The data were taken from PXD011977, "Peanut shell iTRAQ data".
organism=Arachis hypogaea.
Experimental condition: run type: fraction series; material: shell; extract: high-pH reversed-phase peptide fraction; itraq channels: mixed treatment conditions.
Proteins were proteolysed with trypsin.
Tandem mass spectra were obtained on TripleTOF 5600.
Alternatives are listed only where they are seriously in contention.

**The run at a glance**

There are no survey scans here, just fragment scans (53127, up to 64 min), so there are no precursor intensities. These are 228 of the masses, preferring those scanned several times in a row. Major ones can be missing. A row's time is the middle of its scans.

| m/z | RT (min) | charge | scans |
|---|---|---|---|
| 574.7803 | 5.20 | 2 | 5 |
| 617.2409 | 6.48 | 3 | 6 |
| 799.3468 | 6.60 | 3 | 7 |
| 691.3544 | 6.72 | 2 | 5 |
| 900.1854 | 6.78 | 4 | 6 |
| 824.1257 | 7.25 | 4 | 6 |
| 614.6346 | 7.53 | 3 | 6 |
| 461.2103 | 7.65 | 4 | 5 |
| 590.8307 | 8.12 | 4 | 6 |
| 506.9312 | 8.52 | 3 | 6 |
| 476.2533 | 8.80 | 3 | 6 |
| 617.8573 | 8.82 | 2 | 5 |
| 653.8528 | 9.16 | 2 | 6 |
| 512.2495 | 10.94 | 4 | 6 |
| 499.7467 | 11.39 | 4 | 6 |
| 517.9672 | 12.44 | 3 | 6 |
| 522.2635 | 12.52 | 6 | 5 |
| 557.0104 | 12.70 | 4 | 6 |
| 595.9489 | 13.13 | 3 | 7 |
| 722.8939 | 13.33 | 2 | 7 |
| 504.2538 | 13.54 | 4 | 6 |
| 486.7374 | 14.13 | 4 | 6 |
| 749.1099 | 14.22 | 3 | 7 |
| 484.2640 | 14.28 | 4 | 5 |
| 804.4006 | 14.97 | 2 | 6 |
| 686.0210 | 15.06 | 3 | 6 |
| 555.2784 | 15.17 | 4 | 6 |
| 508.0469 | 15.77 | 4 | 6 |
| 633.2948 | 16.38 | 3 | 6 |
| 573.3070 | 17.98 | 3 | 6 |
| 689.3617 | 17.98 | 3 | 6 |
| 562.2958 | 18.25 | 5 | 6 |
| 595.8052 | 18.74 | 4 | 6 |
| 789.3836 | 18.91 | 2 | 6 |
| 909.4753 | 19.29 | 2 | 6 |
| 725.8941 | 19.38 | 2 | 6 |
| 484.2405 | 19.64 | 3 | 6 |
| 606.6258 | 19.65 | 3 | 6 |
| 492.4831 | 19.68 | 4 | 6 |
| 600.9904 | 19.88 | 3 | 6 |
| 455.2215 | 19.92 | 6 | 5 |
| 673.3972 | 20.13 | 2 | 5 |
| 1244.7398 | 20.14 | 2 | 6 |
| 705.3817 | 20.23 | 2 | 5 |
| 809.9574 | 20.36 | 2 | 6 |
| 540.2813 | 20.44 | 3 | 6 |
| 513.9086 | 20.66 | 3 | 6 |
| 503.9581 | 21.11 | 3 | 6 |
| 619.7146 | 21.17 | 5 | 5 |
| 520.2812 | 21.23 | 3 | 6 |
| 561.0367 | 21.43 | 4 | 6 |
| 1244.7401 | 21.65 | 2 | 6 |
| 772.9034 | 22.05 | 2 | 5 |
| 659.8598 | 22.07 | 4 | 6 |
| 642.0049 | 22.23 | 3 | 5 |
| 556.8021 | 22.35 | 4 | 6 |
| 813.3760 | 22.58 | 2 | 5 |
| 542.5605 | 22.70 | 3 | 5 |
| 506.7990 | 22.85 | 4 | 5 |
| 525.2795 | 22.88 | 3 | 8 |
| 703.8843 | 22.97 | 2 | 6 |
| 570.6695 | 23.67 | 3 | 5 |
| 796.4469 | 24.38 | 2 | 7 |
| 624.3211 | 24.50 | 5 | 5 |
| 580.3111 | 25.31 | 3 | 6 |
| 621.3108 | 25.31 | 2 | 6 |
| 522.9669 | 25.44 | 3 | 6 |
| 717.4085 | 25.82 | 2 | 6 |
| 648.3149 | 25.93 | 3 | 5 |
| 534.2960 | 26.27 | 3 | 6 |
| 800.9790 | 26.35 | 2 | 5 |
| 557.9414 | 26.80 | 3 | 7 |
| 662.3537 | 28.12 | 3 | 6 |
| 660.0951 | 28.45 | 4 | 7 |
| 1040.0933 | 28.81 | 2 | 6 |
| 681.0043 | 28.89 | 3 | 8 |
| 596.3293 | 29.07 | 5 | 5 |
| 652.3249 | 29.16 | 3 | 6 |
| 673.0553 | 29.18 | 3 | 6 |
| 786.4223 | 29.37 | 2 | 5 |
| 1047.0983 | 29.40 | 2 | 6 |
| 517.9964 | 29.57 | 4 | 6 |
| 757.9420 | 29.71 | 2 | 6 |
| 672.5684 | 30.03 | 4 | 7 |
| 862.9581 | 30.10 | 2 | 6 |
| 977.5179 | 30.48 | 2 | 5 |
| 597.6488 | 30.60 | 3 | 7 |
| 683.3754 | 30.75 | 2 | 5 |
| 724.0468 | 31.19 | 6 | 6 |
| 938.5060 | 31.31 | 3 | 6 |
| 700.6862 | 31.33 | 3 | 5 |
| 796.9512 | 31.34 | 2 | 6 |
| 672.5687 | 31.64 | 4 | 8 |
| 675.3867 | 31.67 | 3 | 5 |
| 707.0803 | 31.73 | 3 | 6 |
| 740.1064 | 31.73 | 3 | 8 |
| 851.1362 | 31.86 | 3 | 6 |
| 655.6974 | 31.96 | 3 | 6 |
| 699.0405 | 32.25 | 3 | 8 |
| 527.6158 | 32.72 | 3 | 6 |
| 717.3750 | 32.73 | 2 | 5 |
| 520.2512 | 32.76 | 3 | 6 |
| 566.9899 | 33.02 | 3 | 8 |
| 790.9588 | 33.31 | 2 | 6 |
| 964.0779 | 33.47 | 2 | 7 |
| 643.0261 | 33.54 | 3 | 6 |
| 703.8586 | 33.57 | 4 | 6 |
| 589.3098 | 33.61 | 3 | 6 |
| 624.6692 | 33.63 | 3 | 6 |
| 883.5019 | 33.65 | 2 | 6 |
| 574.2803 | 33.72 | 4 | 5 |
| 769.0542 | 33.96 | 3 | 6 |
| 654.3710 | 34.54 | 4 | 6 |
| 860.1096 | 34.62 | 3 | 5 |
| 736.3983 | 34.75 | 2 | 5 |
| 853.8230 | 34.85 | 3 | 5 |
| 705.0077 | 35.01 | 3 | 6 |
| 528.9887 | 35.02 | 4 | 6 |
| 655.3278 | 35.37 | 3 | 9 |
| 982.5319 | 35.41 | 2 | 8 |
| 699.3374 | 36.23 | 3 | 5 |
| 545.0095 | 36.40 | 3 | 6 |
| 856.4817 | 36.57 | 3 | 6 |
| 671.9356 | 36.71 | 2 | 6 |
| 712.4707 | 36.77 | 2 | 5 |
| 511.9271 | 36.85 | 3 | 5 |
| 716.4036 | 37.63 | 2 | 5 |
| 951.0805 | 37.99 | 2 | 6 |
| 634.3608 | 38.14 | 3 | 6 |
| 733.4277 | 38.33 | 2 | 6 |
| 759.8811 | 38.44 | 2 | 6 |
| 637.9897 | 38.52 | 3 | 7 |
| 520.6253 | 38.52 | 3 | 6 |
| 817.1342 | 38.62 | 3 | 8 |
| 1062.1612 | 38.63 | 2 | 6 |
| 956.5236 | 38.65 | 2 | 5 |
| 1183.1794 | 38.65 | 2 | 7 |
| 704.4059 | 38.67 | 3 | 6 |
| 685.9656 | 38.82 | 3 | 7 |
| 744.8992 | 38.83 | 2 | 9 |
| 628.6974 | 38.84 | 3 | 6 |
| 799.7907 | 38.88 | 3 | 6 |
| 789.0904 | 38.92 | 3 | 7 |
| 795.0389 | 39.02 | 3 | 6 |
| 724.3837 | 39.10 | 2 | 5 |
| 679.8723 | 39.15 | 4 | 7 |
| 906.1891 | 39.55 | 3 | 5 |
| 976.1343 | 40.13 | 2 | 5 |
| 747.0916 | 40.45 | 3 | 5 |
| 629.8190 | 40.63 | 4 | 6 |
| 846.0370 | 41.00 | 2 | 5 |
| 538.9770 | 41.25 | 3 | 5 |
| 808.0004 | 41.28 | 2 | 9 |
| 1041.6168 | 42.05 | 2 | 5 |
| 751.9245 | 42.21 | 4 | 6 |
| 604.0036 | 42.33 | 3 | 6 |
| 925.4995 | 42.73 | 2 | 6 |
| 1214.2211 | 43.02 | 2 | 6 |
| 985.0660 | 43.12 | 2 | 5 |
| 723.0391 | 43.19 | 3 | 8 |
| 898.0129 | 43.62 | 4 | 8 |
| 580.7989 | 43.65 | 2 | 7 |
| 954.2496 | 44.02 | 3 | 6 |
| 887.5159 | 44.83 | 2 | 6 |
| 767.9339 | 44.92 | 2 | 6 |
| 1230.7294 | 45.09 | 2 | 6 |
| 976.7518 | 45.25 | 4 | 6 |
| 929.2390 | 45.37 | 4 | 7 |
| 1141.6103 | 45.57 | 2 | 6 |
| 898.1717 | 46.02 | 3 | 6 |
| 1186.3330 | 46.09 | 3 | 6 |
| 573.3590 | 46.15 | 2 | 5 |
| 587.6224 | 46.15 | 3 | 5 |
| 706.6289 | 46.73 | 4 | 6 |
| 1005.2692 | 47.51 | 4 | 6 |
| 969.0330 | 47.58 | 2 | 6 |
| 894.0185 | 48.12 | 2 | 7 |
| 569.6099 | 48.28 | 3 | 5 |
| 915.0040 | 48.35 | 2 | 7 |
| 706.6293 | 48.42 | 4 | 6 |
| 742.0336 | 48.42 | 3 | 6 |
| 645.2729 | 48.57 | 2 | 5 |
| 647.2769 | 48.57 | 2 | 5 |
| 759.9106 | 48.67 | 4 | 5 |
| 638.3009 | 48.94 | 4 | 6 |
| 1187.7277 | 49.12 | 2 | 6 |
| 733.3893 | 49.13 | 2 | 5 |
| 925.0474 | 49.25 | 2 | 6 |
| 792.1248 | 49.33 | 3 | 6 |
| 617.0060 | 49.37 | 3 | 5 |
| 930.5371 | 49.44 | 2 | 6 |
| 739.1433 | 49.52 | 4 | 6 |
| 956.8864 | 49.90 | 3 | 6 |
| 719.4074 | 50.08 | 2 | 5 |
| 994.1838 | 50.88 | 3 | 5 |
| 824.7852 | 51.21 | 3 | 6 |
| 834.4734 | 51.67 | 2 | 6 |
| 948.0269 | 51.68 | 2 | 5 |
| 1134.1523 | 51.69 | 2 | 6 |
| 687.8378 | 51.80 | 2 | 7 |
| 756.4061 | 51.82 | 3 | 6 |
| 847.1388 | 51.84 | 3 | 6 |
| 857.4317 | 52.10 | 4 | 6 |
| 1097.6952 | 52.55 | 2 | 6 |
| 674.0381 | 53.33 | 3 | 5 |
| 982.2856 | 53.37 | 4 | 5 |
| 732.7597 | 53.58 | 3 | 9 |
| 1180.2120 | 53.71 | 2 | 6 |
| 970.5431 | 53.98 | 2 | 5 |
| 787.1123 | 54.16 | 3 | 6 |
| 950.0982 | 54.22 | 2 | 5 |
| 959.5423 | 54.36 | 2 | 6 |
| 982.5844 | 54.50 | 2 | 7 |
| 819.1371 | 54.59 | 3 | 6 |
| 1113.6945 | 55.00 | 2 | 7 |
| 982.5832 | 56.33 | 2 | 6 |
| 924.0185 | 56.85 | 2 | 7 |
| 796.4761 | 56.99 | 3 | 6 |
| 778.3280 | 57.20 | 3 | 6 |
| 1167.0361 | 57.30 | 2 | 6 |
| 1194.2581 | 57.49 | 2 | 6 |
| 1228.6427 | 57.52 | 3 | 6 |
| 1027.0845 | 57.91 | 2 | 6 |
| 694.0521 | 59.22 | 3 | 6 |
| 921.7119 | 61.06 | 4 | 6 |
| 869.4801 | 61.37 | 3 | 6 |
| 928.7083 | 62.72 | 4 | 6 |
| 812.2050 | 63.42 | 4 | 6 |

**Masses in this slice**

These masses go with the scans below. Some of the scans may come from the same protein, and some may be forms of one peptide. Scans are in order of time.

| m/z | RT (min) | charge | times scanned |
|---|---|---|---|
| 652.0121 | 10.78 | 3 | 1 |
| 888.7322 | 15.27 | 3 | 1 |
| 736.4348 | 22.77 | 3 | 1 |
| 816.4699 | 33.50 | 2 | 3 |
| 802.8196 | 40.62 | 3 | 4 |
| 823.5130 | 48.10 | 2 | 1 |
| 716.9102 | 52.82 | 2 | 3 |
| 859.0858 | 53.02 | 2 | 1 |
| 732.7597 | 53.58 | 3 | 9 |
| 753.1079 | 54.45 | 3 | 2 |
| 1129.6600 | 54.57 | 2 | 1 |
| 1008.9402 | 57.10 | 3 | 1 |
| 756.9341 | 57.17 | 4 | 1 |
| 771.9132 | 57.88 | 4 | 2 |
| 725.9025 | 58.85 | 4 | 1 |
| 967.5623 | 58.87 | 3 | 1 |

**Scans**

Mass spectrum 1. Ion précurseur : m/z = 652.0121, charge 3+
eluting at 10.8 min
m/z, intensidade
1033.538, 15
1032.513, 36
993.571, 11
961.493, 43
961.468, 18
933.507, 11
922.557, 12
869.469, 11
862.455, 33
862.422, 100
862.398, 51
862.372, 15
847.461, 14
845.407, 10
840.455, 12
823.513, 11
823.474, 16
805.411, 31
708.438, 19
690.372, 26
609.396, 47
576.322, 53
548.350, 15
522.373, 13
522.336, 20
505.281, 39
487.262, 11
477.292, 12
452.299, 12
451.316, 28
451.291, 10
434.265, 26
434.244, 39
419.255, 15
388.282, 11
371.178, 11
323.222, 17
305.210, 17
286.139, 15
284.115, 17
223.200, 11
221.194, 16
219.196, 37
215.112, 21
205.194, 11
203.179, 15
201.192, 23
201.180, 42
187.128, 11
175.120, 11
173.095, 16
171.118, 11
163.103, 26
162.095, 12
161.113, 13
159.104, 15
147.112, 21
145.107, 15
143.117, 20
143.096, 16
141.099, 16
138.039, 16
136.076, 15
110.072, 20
Peak labels:
862.422	b6
576.322	b3
609.396	y3
961.493	b7
1032.513	b8
805.411	b5
451.316	y1
690.372	b4
305.210	intact tag
823.474	y5
286.139	int. AVD
922.557	y6
477.292	a2
993.571	y7
845.407	b6-NH3
Likeliest peptide: [iTRAQ8plex]-EAANDGVAVDVSAK[iTRAQ8plex] - firm
From: Cytochrome P450 (Ahy_A03g011933, A0A445DS51)

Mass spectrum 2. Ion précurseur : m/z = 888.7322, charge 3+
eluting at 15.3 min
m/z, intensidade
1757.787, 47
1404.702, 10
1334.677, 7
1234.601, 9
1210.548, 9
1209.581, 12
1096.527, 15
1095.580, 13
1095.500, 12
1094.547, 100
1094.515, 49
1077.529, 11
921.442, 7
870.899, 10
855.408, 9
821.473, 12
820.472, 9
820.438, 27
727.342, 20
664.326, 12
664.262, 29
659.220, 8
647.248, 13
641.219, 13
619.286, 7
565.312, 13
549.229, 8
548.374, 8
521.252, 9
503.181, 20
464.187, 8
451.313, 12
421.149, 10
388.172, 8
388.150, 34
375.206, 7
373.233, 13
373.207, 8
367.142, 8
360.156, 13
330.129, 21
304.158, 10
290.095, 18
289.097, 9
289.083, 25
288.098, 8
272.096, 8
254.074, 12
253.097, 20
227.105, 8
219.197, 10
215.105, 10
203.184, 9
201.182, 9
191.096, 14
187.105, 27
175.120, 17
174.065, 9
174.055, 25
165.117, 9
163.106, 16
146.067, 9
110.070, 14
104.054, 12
Peak labels:
1094.547	y10
1757.787	y16
388.150	b3
289.083	b2
330.129	int. DVD
727.342	y6
503.181	b4
175.120	y1
110.070	H immonium
360.156	a3
104.054	M immonium
1209.581	y11
304.158	y2
870.899	y16-NH3²⁺
855.408	y7
464.187	int. NHDP
375.206	y3
Likeliest peptide: [Acetyl]-MDVDSSMVPEANHDPAAQNHTAER - good
From: Serine/threonine-protein phosphatase (Ahy_B03g067224, A0A445A6G8)

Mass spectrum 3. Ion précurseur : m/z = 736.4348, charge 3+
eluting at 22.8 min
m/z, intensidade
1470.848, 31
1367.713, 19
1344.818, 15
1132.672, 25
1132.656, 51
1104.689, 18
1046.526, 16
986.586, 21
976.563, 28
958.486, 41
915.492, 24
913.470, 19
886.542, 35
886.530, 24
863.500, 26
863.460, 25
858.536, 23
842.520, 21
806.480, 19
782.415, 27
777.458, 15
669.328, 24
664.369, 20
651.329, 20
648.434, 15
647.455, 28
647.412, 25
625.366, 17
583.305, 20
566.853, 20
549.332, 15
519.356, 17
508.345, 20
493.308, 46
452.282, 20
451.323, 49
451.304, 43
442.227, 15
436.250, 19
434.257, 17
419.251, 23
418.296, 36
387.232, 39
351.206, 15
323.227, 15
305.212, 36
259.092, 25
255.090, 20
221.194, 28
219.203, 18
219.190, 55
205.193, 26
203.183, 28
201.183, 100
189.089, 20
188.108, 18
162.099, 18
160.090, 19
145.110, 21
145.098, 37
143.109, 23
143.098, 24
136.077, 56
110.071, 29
Peak labels:
451.323	y1
493.308	b6²⁺
387.232	b4²⁺
305.212	intact tag
886.542	b5
976.563	y8
863.500	y7
1132.672	b7
508.345	y2
566.853	b7²⁺
806.480	y6
1104.689	a7
1344.818	b9
Likeliest peptide: [iTRAQ8plex]-RNPTIVFVLGGPGSGK[iTRAQ8plex] - firm
From: UMP-CMP kinase (Ahy_B09g095530, A0A444XF69)

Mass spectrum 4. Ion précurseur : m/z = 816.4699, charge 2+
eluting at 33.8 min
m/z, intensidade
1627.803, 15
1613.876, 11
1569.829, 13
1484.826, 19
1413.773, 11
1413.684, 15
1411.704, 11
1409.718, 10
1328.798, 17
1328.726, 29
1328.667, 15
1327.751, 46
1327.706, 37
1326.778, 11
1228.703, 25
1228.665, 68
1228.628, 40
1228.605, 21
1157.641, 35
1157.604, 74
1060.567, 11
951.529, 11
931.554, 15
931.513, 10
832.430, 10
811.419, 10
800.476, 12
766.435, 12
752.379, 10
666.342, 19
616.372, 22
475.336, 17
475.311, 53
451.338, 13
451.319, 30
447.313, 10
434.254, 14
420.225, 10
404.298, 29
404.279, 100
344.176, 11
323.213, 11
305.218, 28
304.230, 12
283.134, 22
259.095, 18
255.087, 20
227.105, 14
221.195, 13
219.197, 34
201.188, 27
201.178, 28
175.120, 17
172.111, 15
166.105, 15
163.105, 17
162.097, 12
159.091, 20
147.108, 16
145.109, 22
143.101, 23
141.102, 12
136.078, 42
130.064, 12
Peak labels:
404.279	b1
1157.604	y11
1228.665	y12
475.311	b2
616.372	y6
175.120	y1
800.476	b5
1060.567	y10
447.313	a2
931.513	y9
Likeliest peptide: [iTRAQ8plex]-VAPEVSEALSLGR - good
From: Pseudouridine-5'-phosphate glycosidase (Ahy_A10g047988, A0A445B3Y6)

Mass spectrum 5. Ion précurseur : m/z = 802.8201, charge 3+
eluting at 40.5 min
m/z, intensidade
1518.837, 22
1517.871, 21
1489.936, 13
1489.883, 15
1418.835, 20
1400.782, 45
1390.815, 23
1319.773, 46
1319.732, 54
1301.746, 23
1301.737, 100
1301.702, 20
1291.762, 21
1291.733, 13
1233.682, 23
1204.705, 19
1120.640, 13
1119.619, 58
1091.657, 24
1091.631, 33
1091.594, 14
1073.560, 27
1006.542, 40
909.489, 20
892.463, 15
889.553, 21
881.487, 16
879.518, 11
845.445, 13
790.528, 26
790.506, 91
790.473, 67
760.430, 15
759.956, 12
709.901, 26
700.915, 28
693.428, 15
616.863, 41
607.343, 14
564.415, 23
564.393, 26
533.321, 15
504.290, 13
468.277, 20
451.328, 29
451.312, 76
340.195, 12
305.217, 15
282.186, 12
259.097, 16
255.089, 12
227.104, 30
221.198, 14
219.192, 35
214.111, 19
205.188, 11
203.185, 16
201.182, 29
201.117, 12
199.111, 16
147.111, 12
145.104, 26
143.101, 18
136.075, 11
Peak labels:
1301.737	b9-H2O
790.506	y4
451.312	y1
1119.619	b7
1319.732	b9
1400.782	b10-H2O
616.863	b8²⁺
1006.542	b6
1091.631	a7
700.915	b10-H2O²⁺
709.901	b10²⁺
564.393	y2
1390.815	a10
889.553	y5
1517.871	b11
1418.835	b10
909.489	b5
468.277	b1
881.487	a5
693.428	a3
760.430	b4-H2O
892.463	b5-NH3
1489.883	a11
607.343	b2-NH3
1291.733	a9
136.075	Y immonium
Likeliest peptide: [iTRAQ8plex]-YRPGMPILSVVVPEIK[iTRAQ8plex] - firm
From: Pyruvate kinase (Ahy_A04g020321, A0A445DHF2)

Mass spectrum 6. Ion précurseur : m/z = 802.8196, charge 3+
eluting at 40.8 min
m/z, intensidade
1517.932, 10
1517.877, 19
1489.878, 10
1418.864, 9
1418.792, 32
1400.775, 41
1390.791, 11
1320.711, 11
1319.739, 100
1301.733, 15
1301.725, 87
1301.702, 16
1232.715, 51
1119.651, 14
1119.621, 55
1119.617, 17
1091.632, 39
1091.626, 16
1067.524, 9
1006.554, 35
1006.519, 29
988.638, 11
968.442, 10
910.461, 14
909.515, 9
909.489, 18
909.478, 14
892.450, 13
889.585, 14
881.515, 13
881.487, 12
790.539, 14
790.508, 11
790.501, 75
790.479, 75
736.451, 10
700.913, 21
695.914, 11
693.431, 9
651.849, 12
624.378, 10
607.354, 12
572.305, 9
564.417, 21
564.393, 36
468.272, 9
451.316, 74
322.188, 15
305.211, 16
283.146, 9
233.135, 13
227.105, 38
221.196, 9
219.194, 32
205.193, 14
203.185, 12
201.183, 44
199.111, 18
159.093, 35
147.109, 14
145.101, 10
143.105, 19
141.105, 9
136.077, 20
The same precursor as scan 5 and at about the same time. Shared peaks include scan 5's b5, b6, b7, b9, b11, y1, y2 and y4.
Peak labels:
1319.739	b9
790.501	y4
451.316	y1
1119.621	b7
1232.715	b8
1400.775	b10-H2O
1091.632	a7
564.393	y2
1006.554	b6
1418.792	b10
700.913	b10-H2O²⁺
136.077	Y immonium
1517.877	b11
909.489	b5
305.211	intact tag
1301.733	b9-H2O
892.450	b5-NH3
607.354	b2-NH3
988.638	y6
624.378	b2
1489.878	a11
468.272	b1
693.431	a3
Likeliest peptide: [iTRAQ8plex]-YRPGMPILSVVVPEIK[iTRAQ8plex] - firm
From: Pyruvate kinase (Ahy_A04g020321, A0A445DHF2)

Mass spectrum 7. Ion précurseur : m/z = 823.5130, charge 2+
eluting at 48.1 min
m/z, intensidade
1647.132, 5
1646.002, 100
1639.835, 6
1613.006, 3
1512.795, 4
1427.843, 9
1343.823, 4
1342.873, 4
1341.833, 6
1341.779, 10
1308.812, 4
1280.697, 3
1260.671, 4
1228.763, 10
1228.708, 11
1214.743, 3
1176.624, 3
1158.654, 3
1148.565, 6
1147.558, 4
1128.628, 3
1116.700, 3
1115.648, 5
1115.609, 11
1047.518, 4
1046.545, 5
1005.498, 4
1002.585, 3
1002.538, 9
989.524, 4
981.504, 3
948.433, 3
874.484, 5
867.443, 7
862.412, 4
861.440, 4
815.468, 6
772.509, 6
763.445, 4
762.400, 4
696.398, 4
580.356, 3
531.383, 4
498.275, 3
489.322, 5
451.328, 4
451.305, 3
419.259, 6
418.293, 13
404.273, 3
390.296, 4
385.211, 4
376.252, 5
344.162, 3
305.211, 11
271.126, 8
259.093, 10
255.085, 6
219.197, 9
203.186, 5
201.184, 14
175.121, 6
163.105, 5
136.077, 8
Peak labels:
1646.002	precursor
418.293	b1
1228.708	y11
1002.538	y9
175.121	y1
772.509	b4
874.484	y8
1115.648	y10
531.383	b2
390.296	a1
1214.743	b8
Likeliest peptide: [iTRAQ8plex]-ILLQLTEVSAVR - good
From: Amidase domain-containing protein (Ahy_A09g044579, A0A445BKB2)

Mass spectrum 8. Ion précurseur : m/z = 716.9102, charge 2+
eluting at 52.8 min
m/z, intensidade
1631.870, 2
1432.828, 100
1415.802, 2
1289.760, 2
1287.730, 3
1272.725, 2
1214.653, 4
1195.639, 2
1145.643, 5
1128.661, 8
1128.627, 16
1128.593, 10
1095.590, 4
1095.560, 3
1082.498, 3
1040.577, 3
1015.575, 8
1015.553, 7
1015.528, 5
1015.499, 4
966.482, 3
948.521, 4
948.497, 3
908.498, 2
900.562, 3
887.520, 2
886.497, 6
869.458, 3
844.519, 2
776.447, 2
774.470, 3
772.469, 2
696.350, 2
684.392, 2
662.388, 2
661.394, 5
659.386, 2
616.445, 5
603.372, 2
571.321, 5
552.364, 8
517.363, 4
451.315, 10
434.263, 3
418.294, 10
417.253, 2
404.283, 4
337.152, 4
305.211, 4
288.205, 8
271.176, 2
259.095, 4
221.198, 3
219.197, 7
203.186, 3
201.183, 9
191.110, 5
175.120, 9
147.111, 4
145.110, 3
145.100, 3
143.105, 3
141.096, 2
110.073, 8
Peak labels:
418.294	b1
1128.593	b7-NH3
175.120	y1
288.205	y2
1015.553	y8
886.497	y7
1145.643	b7
661.394	b3
774.470	b4
869.458	y7-NH3
772.469	y6
417.253	y3
271.176	y2-NH3
659.386	y5
Likeliest peptide: [iTRAQ8plex]-IENLLEELR - firm
From: Probable alanine--tRNA ligase, chloroplastic (Ahy_A06g030688, A0A445CX28)

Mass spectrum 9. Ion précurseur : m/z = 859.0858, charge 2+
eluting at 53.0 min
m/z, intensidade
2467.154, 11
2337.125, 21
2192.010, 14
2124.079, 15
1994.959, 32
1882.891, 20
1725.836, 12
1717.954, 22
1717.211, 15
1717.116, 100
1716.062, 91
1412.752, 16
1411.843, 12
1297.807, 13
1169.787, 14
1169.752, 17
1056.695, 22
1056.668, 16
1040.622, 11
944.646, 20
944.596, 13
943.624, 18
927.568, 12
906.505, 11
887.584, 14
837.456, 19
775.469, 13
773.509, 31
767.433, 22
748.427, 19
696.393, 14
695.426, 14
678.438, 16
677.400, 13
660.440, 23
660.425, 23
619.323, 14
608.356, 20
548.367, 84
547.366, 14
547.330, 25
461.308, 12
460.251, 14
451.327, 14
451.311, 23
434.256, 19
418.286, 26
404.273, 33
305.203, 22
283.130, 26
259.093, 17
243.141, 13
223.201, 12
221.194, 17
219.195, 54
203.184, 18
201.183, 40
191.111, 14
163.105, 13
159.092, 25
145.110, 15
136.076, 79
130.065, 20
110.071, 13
Peak labels:
548.367	y2
773.509	b4
547.330	b2
660.425	b3
451.311	y1
1056.695	b7
944.646	y6
434.256	b1
943.624	b6
1169.787	b8
Likeliest peptide: [iTRAQ8plex]-ELLLGILIPK[iTRAQ8plex] - firm
From: Metal transporter Nramp3 (Ahy_B01g052953, A0A445AQV5)

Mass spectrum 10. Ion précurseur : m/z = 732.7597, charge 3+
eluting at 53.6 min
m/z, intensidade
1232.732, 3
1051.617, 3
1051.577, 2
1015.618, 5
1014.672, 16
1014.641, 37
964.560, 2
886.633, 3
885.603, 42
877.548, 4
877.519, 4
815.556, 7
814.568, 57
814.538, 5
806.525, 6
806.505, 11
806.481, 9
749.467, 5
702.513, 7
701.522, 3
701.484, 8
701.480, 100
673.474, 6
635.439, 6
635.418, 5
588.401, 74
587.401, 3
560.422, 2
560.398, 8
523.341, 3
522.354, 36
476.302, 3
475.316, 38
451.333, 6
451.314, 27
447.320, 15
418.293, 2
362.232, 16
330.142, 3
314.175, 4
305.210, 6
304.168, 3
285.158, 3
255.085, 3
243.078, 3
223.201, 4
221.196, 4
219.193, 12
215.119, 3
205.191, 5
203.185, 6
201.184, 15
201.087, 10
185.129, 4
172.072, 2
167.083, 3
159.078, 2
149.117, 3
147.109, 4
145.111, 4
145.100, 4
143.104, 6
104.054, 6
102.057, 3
Peak labels:
588.401	b3
814.568	b5
885.603	b6
475.316	b2
1014.641	b7
522.354	y2
451.314	y1
362.232	b1
447.320	a2
806.505	y5
201.087	int. AE
701.484	b4
560.398	a3
635.439	y3
104.054	M immonium
305.210	intact tag
185.129	int. LA
877.548	y6
1051.617	y8
1232.732	b9
330.142	int. SAGN
964.560	y7
172.072	int. GN
Likeliest peptide: [iTRAQ8plex]-GLLLLAEMSSAGNLAK[iTRAQ8plex] - firm
From: Uridine 5'-monophosphate synthase (Ahy_A08g040525, A0A445BZF6)

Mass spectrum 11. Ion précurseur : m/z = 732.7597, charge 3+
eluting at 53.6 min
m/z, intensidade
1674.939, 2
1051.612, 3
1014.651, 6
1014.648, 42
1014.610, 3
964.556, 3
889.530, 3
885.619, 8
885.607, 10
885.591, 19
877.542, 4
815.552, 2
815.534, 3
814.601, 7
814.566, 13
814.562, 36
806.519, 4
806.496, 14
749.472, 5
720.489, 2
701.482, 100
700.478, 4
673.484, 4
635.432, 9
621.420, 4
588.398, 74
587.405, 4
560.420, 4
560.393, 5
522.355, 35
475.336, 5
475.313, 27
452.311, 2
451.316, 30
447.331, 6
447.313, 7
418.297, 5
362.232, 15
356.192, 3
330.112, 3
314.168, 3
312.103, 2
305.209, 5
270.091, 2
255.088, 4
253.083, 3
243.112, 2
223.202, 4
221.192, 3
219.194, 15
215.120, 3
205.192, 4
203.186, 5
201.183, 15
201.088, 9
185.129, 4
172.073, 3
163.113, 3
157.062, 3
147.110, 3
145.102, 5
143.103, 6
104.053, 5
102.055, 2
Same precursor as scan 10 and at about the same time. Shared peaks include scan 10's b7, y1, y2, y3, y5, y6, y7 and y8.
Peak labels:
701.482	b4
588.398	b3
522.355	y2
451.316	y1
475.313	b2
362.232	b1
806.496	y5
814.566	b5
885.607	b6
201.088	int. AE
635.432	y3
447.331	a2
1014.651	b7
104.053	M immonium
305.209	intact tag
749.472	y4
673.484	a4
877.542	y6
185.129	int. LA
1051.612	y8
964.556	y7
314.168	int. LAE
356.192	int. AGNL
102.055	E immonium
1674.939	b14
Likeliest peptide: [iTRAQ8plex]-GLLLLAEMSSAGNLAK[iTRAQ8plex] - firm
From: Uridine 5'-monophosphate synthase (Ahy_A08g040525, A0A445BZF6)

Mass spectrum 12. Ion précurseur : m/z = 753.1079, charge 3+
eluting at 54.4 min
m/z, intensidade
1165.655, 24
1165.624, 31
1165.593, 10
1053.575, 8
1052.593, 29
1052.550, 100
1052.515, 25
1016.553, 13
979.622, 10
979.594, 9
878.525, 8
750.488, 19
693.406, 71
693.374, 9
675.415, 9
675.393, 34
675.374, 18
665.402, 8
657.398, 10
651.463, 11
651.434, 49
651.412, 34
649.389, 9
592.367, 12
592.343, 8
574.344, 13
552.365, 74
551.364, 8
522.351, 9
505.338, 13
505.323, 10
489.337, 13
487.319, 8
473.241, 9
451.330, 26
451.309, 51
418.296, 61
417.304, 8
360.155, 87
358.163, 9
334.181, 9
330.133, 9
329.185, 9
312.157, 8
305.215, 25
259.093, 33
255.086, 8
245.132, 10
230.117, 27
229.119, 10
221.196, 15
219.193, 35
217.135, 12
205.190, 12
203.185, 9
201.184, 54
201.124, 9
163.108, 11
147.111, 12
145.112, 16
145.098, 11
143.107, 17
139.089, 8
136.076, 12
Peak labels:
1052.550	b7
360.155	int. PFD
552.365	y2
693.406	b4
418.296	b1
651.434	y3
675.393	b4-H2O
305.215	intact tag
1165.655	b8
750.488	y4
574.344	b3-H2O
592.367	b3
979.622	y6
505.323	b2
473.241	int. PFDL
487.319	b2-H2O
Likeliest peptide: [iTRAQ8plex]-LSSTPFDLITQVVTK[iTRAQ8plex] - firm
From: Amidase domain-containing protein (Ahy_A09g044579, A0A445BKB2)

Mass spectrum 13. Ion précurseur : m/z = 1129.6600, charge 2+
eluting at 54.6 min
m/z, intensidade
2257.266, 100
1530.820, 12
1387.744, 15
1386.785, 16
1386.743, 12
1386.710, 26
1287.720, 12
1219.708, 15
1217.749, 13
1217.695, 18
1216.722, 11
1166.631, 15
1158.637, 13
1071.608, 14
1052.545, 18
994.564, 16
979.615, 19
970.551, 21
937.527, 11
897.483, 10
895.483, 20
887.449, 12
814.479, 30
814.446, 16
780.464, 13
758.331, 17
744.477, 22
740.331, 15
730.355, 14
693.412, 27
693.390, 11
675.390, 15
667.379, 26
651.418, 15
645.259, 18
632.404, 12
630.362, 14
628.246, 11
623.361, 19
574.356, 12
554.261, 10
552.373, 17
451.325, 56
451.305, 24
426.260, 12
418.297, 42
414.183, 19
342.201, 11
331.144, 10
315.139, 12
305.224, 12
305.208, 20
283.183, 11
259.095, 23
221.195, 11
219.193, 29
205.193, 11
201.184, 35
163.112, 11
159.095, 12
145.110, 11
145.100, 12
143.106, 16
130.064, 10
Peak labels:
451.325	y1
418.297	b1
693.412	b4
979.615	y6
1052.545	b7
552.373	y2
675.390	b4-H2O
574.356	b3-H2O
937.527	b6
Likeliest peptide: [iTRAQ8plex]-LSSTPFDLITQVVTK[iTRAQ8plex] picked at isotope +1 - firm
From: Amidase domain-containing protein (Ahy_A09g044579, A0A445BKB2)

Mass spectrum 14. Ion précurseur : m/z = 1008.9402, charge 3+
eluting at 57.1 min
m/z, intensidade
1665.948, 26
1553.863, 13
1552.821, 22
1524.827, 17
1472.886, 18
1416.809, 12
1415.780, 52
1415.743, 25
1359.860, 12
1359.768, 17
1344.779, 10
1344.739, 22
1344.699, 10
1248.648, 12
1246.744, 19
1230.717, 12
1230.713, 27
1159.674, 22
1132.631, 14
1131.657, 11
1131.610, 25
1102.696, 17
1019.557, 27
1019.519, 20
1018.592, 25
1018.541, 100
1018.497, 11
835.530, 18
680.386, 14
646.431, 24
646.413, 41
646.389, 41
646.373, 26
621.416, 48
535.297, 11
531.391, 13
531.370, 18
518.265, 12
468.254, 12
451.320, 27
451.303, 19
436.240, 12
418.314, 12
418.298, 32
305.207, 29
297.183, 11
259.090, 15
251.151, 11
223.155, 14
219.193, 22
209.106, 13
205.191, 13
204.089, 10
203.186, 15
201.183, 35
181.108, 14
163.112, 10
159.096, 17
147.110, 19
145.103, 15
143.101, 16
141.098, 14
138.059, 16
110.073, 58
Peak labels:
1018.541	b6
110.073	H immonium
1415.780	b10
621.416	y3
646.413	b3
418.298	b1
451.320	y1
1230.713	b8
1665.948	b12
1344.739	b9
1552.821	b11
1246.744	y10
835.530	y5
1472.886	y12
1102.696	y8
159.096	W immonium
223.155	int. HI-CO
181.108	int. AH-CO
209.106	int. AH
531.391	b2
1131.657	b7
251.151	int. HI
Likeliest peptide: [iTRAQ8plex]-ILDWADIVNAHIISGPGIVDGLK[iTRAQ8plex] - firm
From: Uridine 5'-monophosphate synthase (Ahy_A08g040525, A0A445BZF6)

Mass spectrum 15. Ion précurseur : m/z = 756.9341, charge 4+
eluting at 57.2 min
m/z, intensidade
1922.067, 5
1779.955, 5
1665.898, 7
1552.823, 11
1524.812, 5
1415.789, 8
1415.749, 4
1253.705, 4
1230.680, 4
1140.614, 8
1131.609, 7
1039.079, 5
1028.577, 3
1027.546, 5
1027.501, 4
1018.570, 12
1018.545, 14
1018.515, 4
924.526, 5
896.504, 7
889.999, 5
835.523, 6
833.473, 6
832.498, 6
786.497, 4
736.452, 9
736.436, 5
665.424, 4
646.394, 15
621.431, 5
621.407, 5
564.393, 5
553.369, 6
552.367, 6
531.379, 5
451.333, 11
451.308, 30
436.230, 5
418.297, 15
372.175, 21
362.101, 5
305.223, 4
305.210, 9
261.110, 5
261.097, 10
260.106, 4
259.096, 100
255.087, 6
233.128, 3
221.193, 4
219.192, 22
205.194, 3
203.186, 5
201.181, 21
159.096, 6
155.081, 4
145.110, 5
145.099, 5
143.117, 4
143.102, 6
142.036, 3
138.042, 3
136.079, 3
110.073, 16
Same neutral mass as scan 14, at another charge and at about the same time. The peaks in common include that scan's b1, b2, b6, b10, b11, y3 and y5.
Peak labels:
110.073	H immonium
418.297	b1
1018.545	b6
1552.823	b11
736.452	y4
305.210	intact tag
1415.789	b10
1665.898	b12
835.523	y5
833.473	b12²⁺
832.498	b4
531.379	b2
889.999	b13²⁺
436.230	int. NAHI
621.431	y3
1039.079	b17²⁺
924.526	b14-H2O²⁺
564.393	y2
1230.680	b8
Likeliest peptide: [iTRAQ8plex]-ILDWADIVNAHIISGPGIVDGLK[iTRAQ8plex] - firm
From: Uridine 5'-monophosphate synthase (Ahy_A08g040525, A0A445BZF6)

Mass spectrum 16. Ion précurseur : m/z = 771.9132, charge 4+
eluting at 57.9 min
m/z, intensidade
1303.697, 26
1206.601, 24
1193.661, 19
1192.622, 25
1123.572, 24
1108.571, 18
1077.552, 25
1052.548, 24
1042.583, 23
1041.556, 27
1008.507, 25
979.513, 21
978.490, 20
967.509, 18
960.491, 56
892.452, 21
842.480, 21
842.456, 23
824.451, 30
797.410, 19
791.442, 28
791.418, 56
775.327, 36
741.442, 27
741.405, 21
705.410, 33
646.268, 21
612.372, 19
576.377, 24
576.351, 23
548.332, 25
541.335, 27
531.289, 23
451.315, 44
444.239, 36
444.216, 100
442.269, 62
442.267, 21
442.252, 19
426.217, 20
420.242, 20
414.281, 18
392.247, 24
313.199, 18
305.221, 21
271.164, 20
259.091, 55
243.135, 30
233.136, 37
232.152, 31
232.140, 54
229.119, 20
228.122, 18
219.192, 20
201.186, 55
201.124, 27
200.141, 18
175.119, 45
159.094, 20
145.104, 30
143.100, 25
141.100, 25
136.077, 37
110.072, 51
Peak labels:
442.269	b1
791.418	y6
110.072	H immonium
175.119	y1
136.077	Y immonium
444.239	y7-NH3²⁺
824.451	b5-H2O
1041.556	y8
541.335	b2
1303.697	y10
1008.507	y16²⁺
1052.548	b7-NH3
531.289	y4-NH3
842.456	b5
741.405	b4
159.094	W immonium
612.372	b3
414.281	a1
Likeliest peptide: [iTRAQ8plex]-HVAETLNIDLEELYVHIGWPLYR - good
From: S1 motif domain-containing protein (Ahy_A10g049933, A0A445B891)

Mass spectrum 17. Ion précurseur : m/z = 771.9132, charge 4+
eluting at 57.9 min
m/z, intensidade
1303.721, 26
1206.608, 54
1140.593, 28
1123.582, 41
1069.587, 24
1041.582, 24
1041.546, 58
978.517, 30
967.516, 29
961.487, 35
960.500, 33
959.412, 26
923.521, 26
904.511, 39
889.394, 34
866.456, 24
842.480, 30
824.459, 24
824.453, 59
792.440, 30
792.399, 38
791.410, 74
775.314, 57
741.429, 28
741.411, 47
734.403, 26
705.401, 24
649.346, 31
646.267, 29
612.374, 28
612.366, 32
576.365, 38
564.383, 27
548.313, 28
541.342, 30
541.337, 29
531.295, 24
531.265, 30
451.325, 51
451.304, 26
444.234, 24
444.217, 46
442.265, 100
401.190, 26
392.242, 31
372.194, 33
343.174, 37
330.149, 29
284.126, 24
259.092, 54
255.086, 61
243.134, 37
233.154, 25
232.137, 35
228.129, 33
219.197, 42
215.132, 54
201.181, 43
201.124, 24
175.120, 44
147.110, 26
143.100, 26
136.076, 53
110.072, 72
Same precursor as scan 16 and at about the same time. The peaks in common include that scan's b1, b2, b3, b4, y1, y6 and y8.
Peak labels:
442.265	b1
791.410	y6
110.072	H immonium
1041.546	y8
136.076	Y immonium
741.411	b4
175.120	y1
1123.582	y9-NH3
904.511	y7
649.346	b9²⁺
541.342	b2
842.480	b5
548.313	y4
612.374	b3
734.403	y5
444.234	y7-NH3²⁺
531.295	y4-NH3
824.459	b5-H2O
1069.587	b7
Likeliest peptide: [iTRAQ8plex]-HVAETLNIDLEELYVHIGWPLYR - firm
From: S1 motif domain-containing protein (Ahy_A10g049933, A0A445B891)
Apparently also in the isolation window: [iTRAQ8plex]-SLAEGESVEFAIESDPDGR/3 at m/z 771.38, with y2 232.137, y4 444.217, b3 576.365, b4 705.401, y7 775.314, b9 1206.608

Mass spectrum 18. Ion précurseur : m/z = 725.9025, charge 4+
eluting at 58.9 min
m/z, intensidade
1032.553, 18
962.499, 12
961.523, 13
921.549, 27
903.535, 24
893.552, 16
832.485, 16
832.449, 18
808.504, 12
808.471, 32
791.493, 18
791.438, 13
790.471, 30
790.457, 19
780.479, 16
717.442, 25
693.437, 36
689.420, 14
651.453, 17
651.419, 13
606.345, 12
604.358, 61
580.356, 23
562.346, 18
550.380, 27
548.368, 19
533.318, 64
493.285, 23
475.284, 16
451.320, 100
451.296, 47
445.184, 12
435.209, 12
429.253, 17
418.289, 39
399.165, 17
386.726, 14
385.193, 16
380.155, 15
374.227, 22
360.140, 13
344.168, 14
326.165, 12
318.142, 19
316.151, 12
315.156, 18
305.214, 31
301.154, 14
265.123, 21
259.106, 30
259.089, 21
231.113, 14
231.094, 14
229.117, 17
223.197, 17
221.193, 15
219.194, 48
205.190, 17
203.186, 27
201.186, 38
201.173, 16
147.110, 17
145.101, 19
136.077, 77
Peak labels:
451.320	y1
808.471	b5
550.380	y2
921.549	b6
903.535	b6-H2O
493.285	b2
790.457	b5-H2O
893.552	y5
475.284	b2-H2O
780.479	y4
689.420	b4-H2O
360.140	int. TEE
651.419	y3
Likeliest peptide: [iTRAQ8plex]-STLTTLITEEADISEVIETVK[iTRAQ8plex] - good
From: W2 domain-containing protein (Ahy_A09g043915, A0A445BJG7)

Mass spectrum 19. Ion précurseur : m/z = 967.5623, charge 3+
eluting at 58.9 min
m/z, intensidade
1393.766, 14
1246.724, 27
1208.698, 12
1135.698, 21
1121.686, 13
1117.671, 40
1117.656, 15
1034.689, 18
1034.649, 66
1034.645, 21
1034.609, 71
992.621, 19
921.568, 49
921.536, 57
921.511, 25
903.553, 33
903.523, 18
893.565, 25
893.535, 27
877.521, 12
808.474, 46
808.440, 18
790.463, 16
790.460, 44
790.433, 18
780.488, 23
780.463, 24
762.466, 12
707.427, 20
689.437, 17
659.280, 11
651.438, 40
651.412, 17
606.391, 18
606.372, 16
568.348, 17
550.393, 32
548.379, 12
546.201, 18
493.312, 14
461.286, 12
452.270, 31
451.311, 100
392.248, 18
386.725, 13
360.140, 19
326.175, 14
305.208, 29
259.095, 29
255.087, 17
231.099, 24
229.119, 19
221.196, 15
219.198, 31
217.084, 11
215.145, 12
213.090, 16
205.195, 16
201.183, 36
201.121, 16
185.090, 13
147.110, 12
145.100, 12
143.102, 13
The same neutral mass as scan 18, at another charge and at about the same time. The peaks in common include that scan's b5, b6, y1, y2, y4 and y5.
Peak labels:
451.311	y1
921.568	b6
808.474	b5
790.460	b5-H2O
1117.671	b8-H2O
651.438	y3
903.553	b6-H2O
550.393	y2
259.095	int. EE
1246.724	b9-H2O
893.565	y5
231.099	int. TE
780.488	y4
1135.698	b8
1034.645	b7
707.427	b4
229.119	int. DI
992.621	y6
360.140	int. TEE
392.248	b1
606.372	b3
213.090	int. TE-H2O
1393.766	b10
1121.686	y7
1208.698	y8
762.466	y4-H2O
217.084	int. SE
Likeliest peptide: [iTRAQ8plex]-STLTTLITEEADISEVIETVK[iTRAQ8plex] - firm
From: W2 domain-containing protein (Ahy_A09g043915, A0A445BJG7)

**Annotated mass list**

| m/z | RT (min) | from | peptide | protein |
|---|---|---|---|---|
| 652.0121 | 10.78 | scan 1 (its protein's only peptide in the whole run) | [iTRAQ8plex]-EAANDGVAVDVSAK[iTRAQ8plex] | Cytochrome P450 (A0A445DS51) (rests on one peptide) |
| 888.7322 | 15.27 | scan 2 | [Acetyl]-MDVDSSMVPEANHDPAAQNHTAER | Serine/threonine-protein phosphatase (A0A445A6G8) |
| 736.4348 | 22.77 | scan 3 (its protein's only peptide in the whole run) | [iTRAQ8plex]-RNPTIVFVLGGPGSGK[iTRAQ8plex] | UMP-CMP kinase (A0A444XF69) (rests on one peptide) |
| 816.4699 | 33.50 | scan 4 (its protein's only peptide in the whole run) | [iTRAQ8plex]-VAPEVSEALSLGR | Pseudouridine-5'-phosphate glycosidase (A0A445B3Y6) (rests on one peptide) |
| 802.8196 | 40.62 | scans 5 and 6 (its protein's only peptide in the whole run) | [iTRAQ8plex]-YRPGMPILSVVVPEIK[iTRAQ8plex] | Pyruvate kinase (A0A445DHF2) (rests on one peptide) |
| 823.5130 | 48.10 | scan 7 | [iTRAQ8plex]-ILLQLTEVSAVR | Amidase domain-containing protein (A0A445BKB2) |
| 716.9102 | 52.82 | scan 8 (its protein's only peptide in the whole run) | [iTRAQ8plex]-IENLLEELR | Probable alanine--tRNA ligase, chloroplastic (A0A445CX28) (rests on one peptide) |
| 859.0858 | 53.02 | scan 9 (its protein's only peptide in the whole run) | [iTRAQ8plex]-ELLLGILIPK[iTRAQ8plex] | Metal transporter Nramp3 (A0A445AQV5) (rests on one peptide) |
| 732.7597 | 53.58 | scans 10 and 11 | [iTRAQ8plex]-GLLLLAEMSSAGNLAK[iTRAQ8plex] | Uridine 5'-monophosphate synthase (A0A445BZF6) |
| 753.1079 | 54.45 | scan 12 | [iTRAQ8plex]-LSSTPFDLITQVVTK[iTRAQ8plex] | Amidase domain-containing protein (A0A445BKB2) |
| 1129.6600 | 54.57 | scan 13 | [iTRAQ8plex]-LSSTPFDLITQVVTK[iTRAQ8plex] picked at isotope +1 | Amidase domain-containing protein (A0A445BKB2) |
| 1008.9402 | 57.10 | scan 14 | [iTRAQ8plex]-ILDWADIVNAHIISGPGIVDGLK[iTRAQ8plex] | Uridine 5'-monophosphate synthase (A0A445BZF6) |
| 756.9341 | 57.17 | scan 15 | [iTRAQ8plex]-ILDWADIVNAHIISGPGIVDGLK[iTRAQ8plex] | Uridine 5'-monophosphate synthase (A0A445BZF6) |
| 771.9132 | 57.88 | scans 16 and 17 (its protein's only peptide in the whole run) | [iTRAQ8plex]-HVAETLNIDLEELYVHIGWPLYR | S1 motif domain-containing protein (A0A445B891) (rests on one peptide) |
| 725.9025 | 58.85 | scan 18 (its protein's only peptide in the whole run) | [iTRAQ8plex]-STLTTLITEEADISEVIETVK[iTRAQ8plex] | W2 domain-containing protein (A0A445BJG7) (rests on one peptide) |
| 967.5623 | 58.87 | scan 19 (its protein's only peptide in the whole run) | [iTRAQ8plex]-STLTTLITEEADISEVIETVK[iTRAQ8plex] | W2 domain-containing protein (A0A445BJG7) (rests on one peptide) |

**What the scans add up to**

- Scans 7, 12 and 13: 2 peptides of Amidase domain-containing protein (Ahy_A09g044579, A0A445BKB2). These scans cover residues 190-201 and 214-228 of its 461 residues.
- Scans 10, 11, 14 and 15: 2 peptides of Uridine 5'-monophosphate synthase (Ahy_A08g040525, A0A445BZF6). These scans cover residues 317-339 and 348-363 of its 468 residues.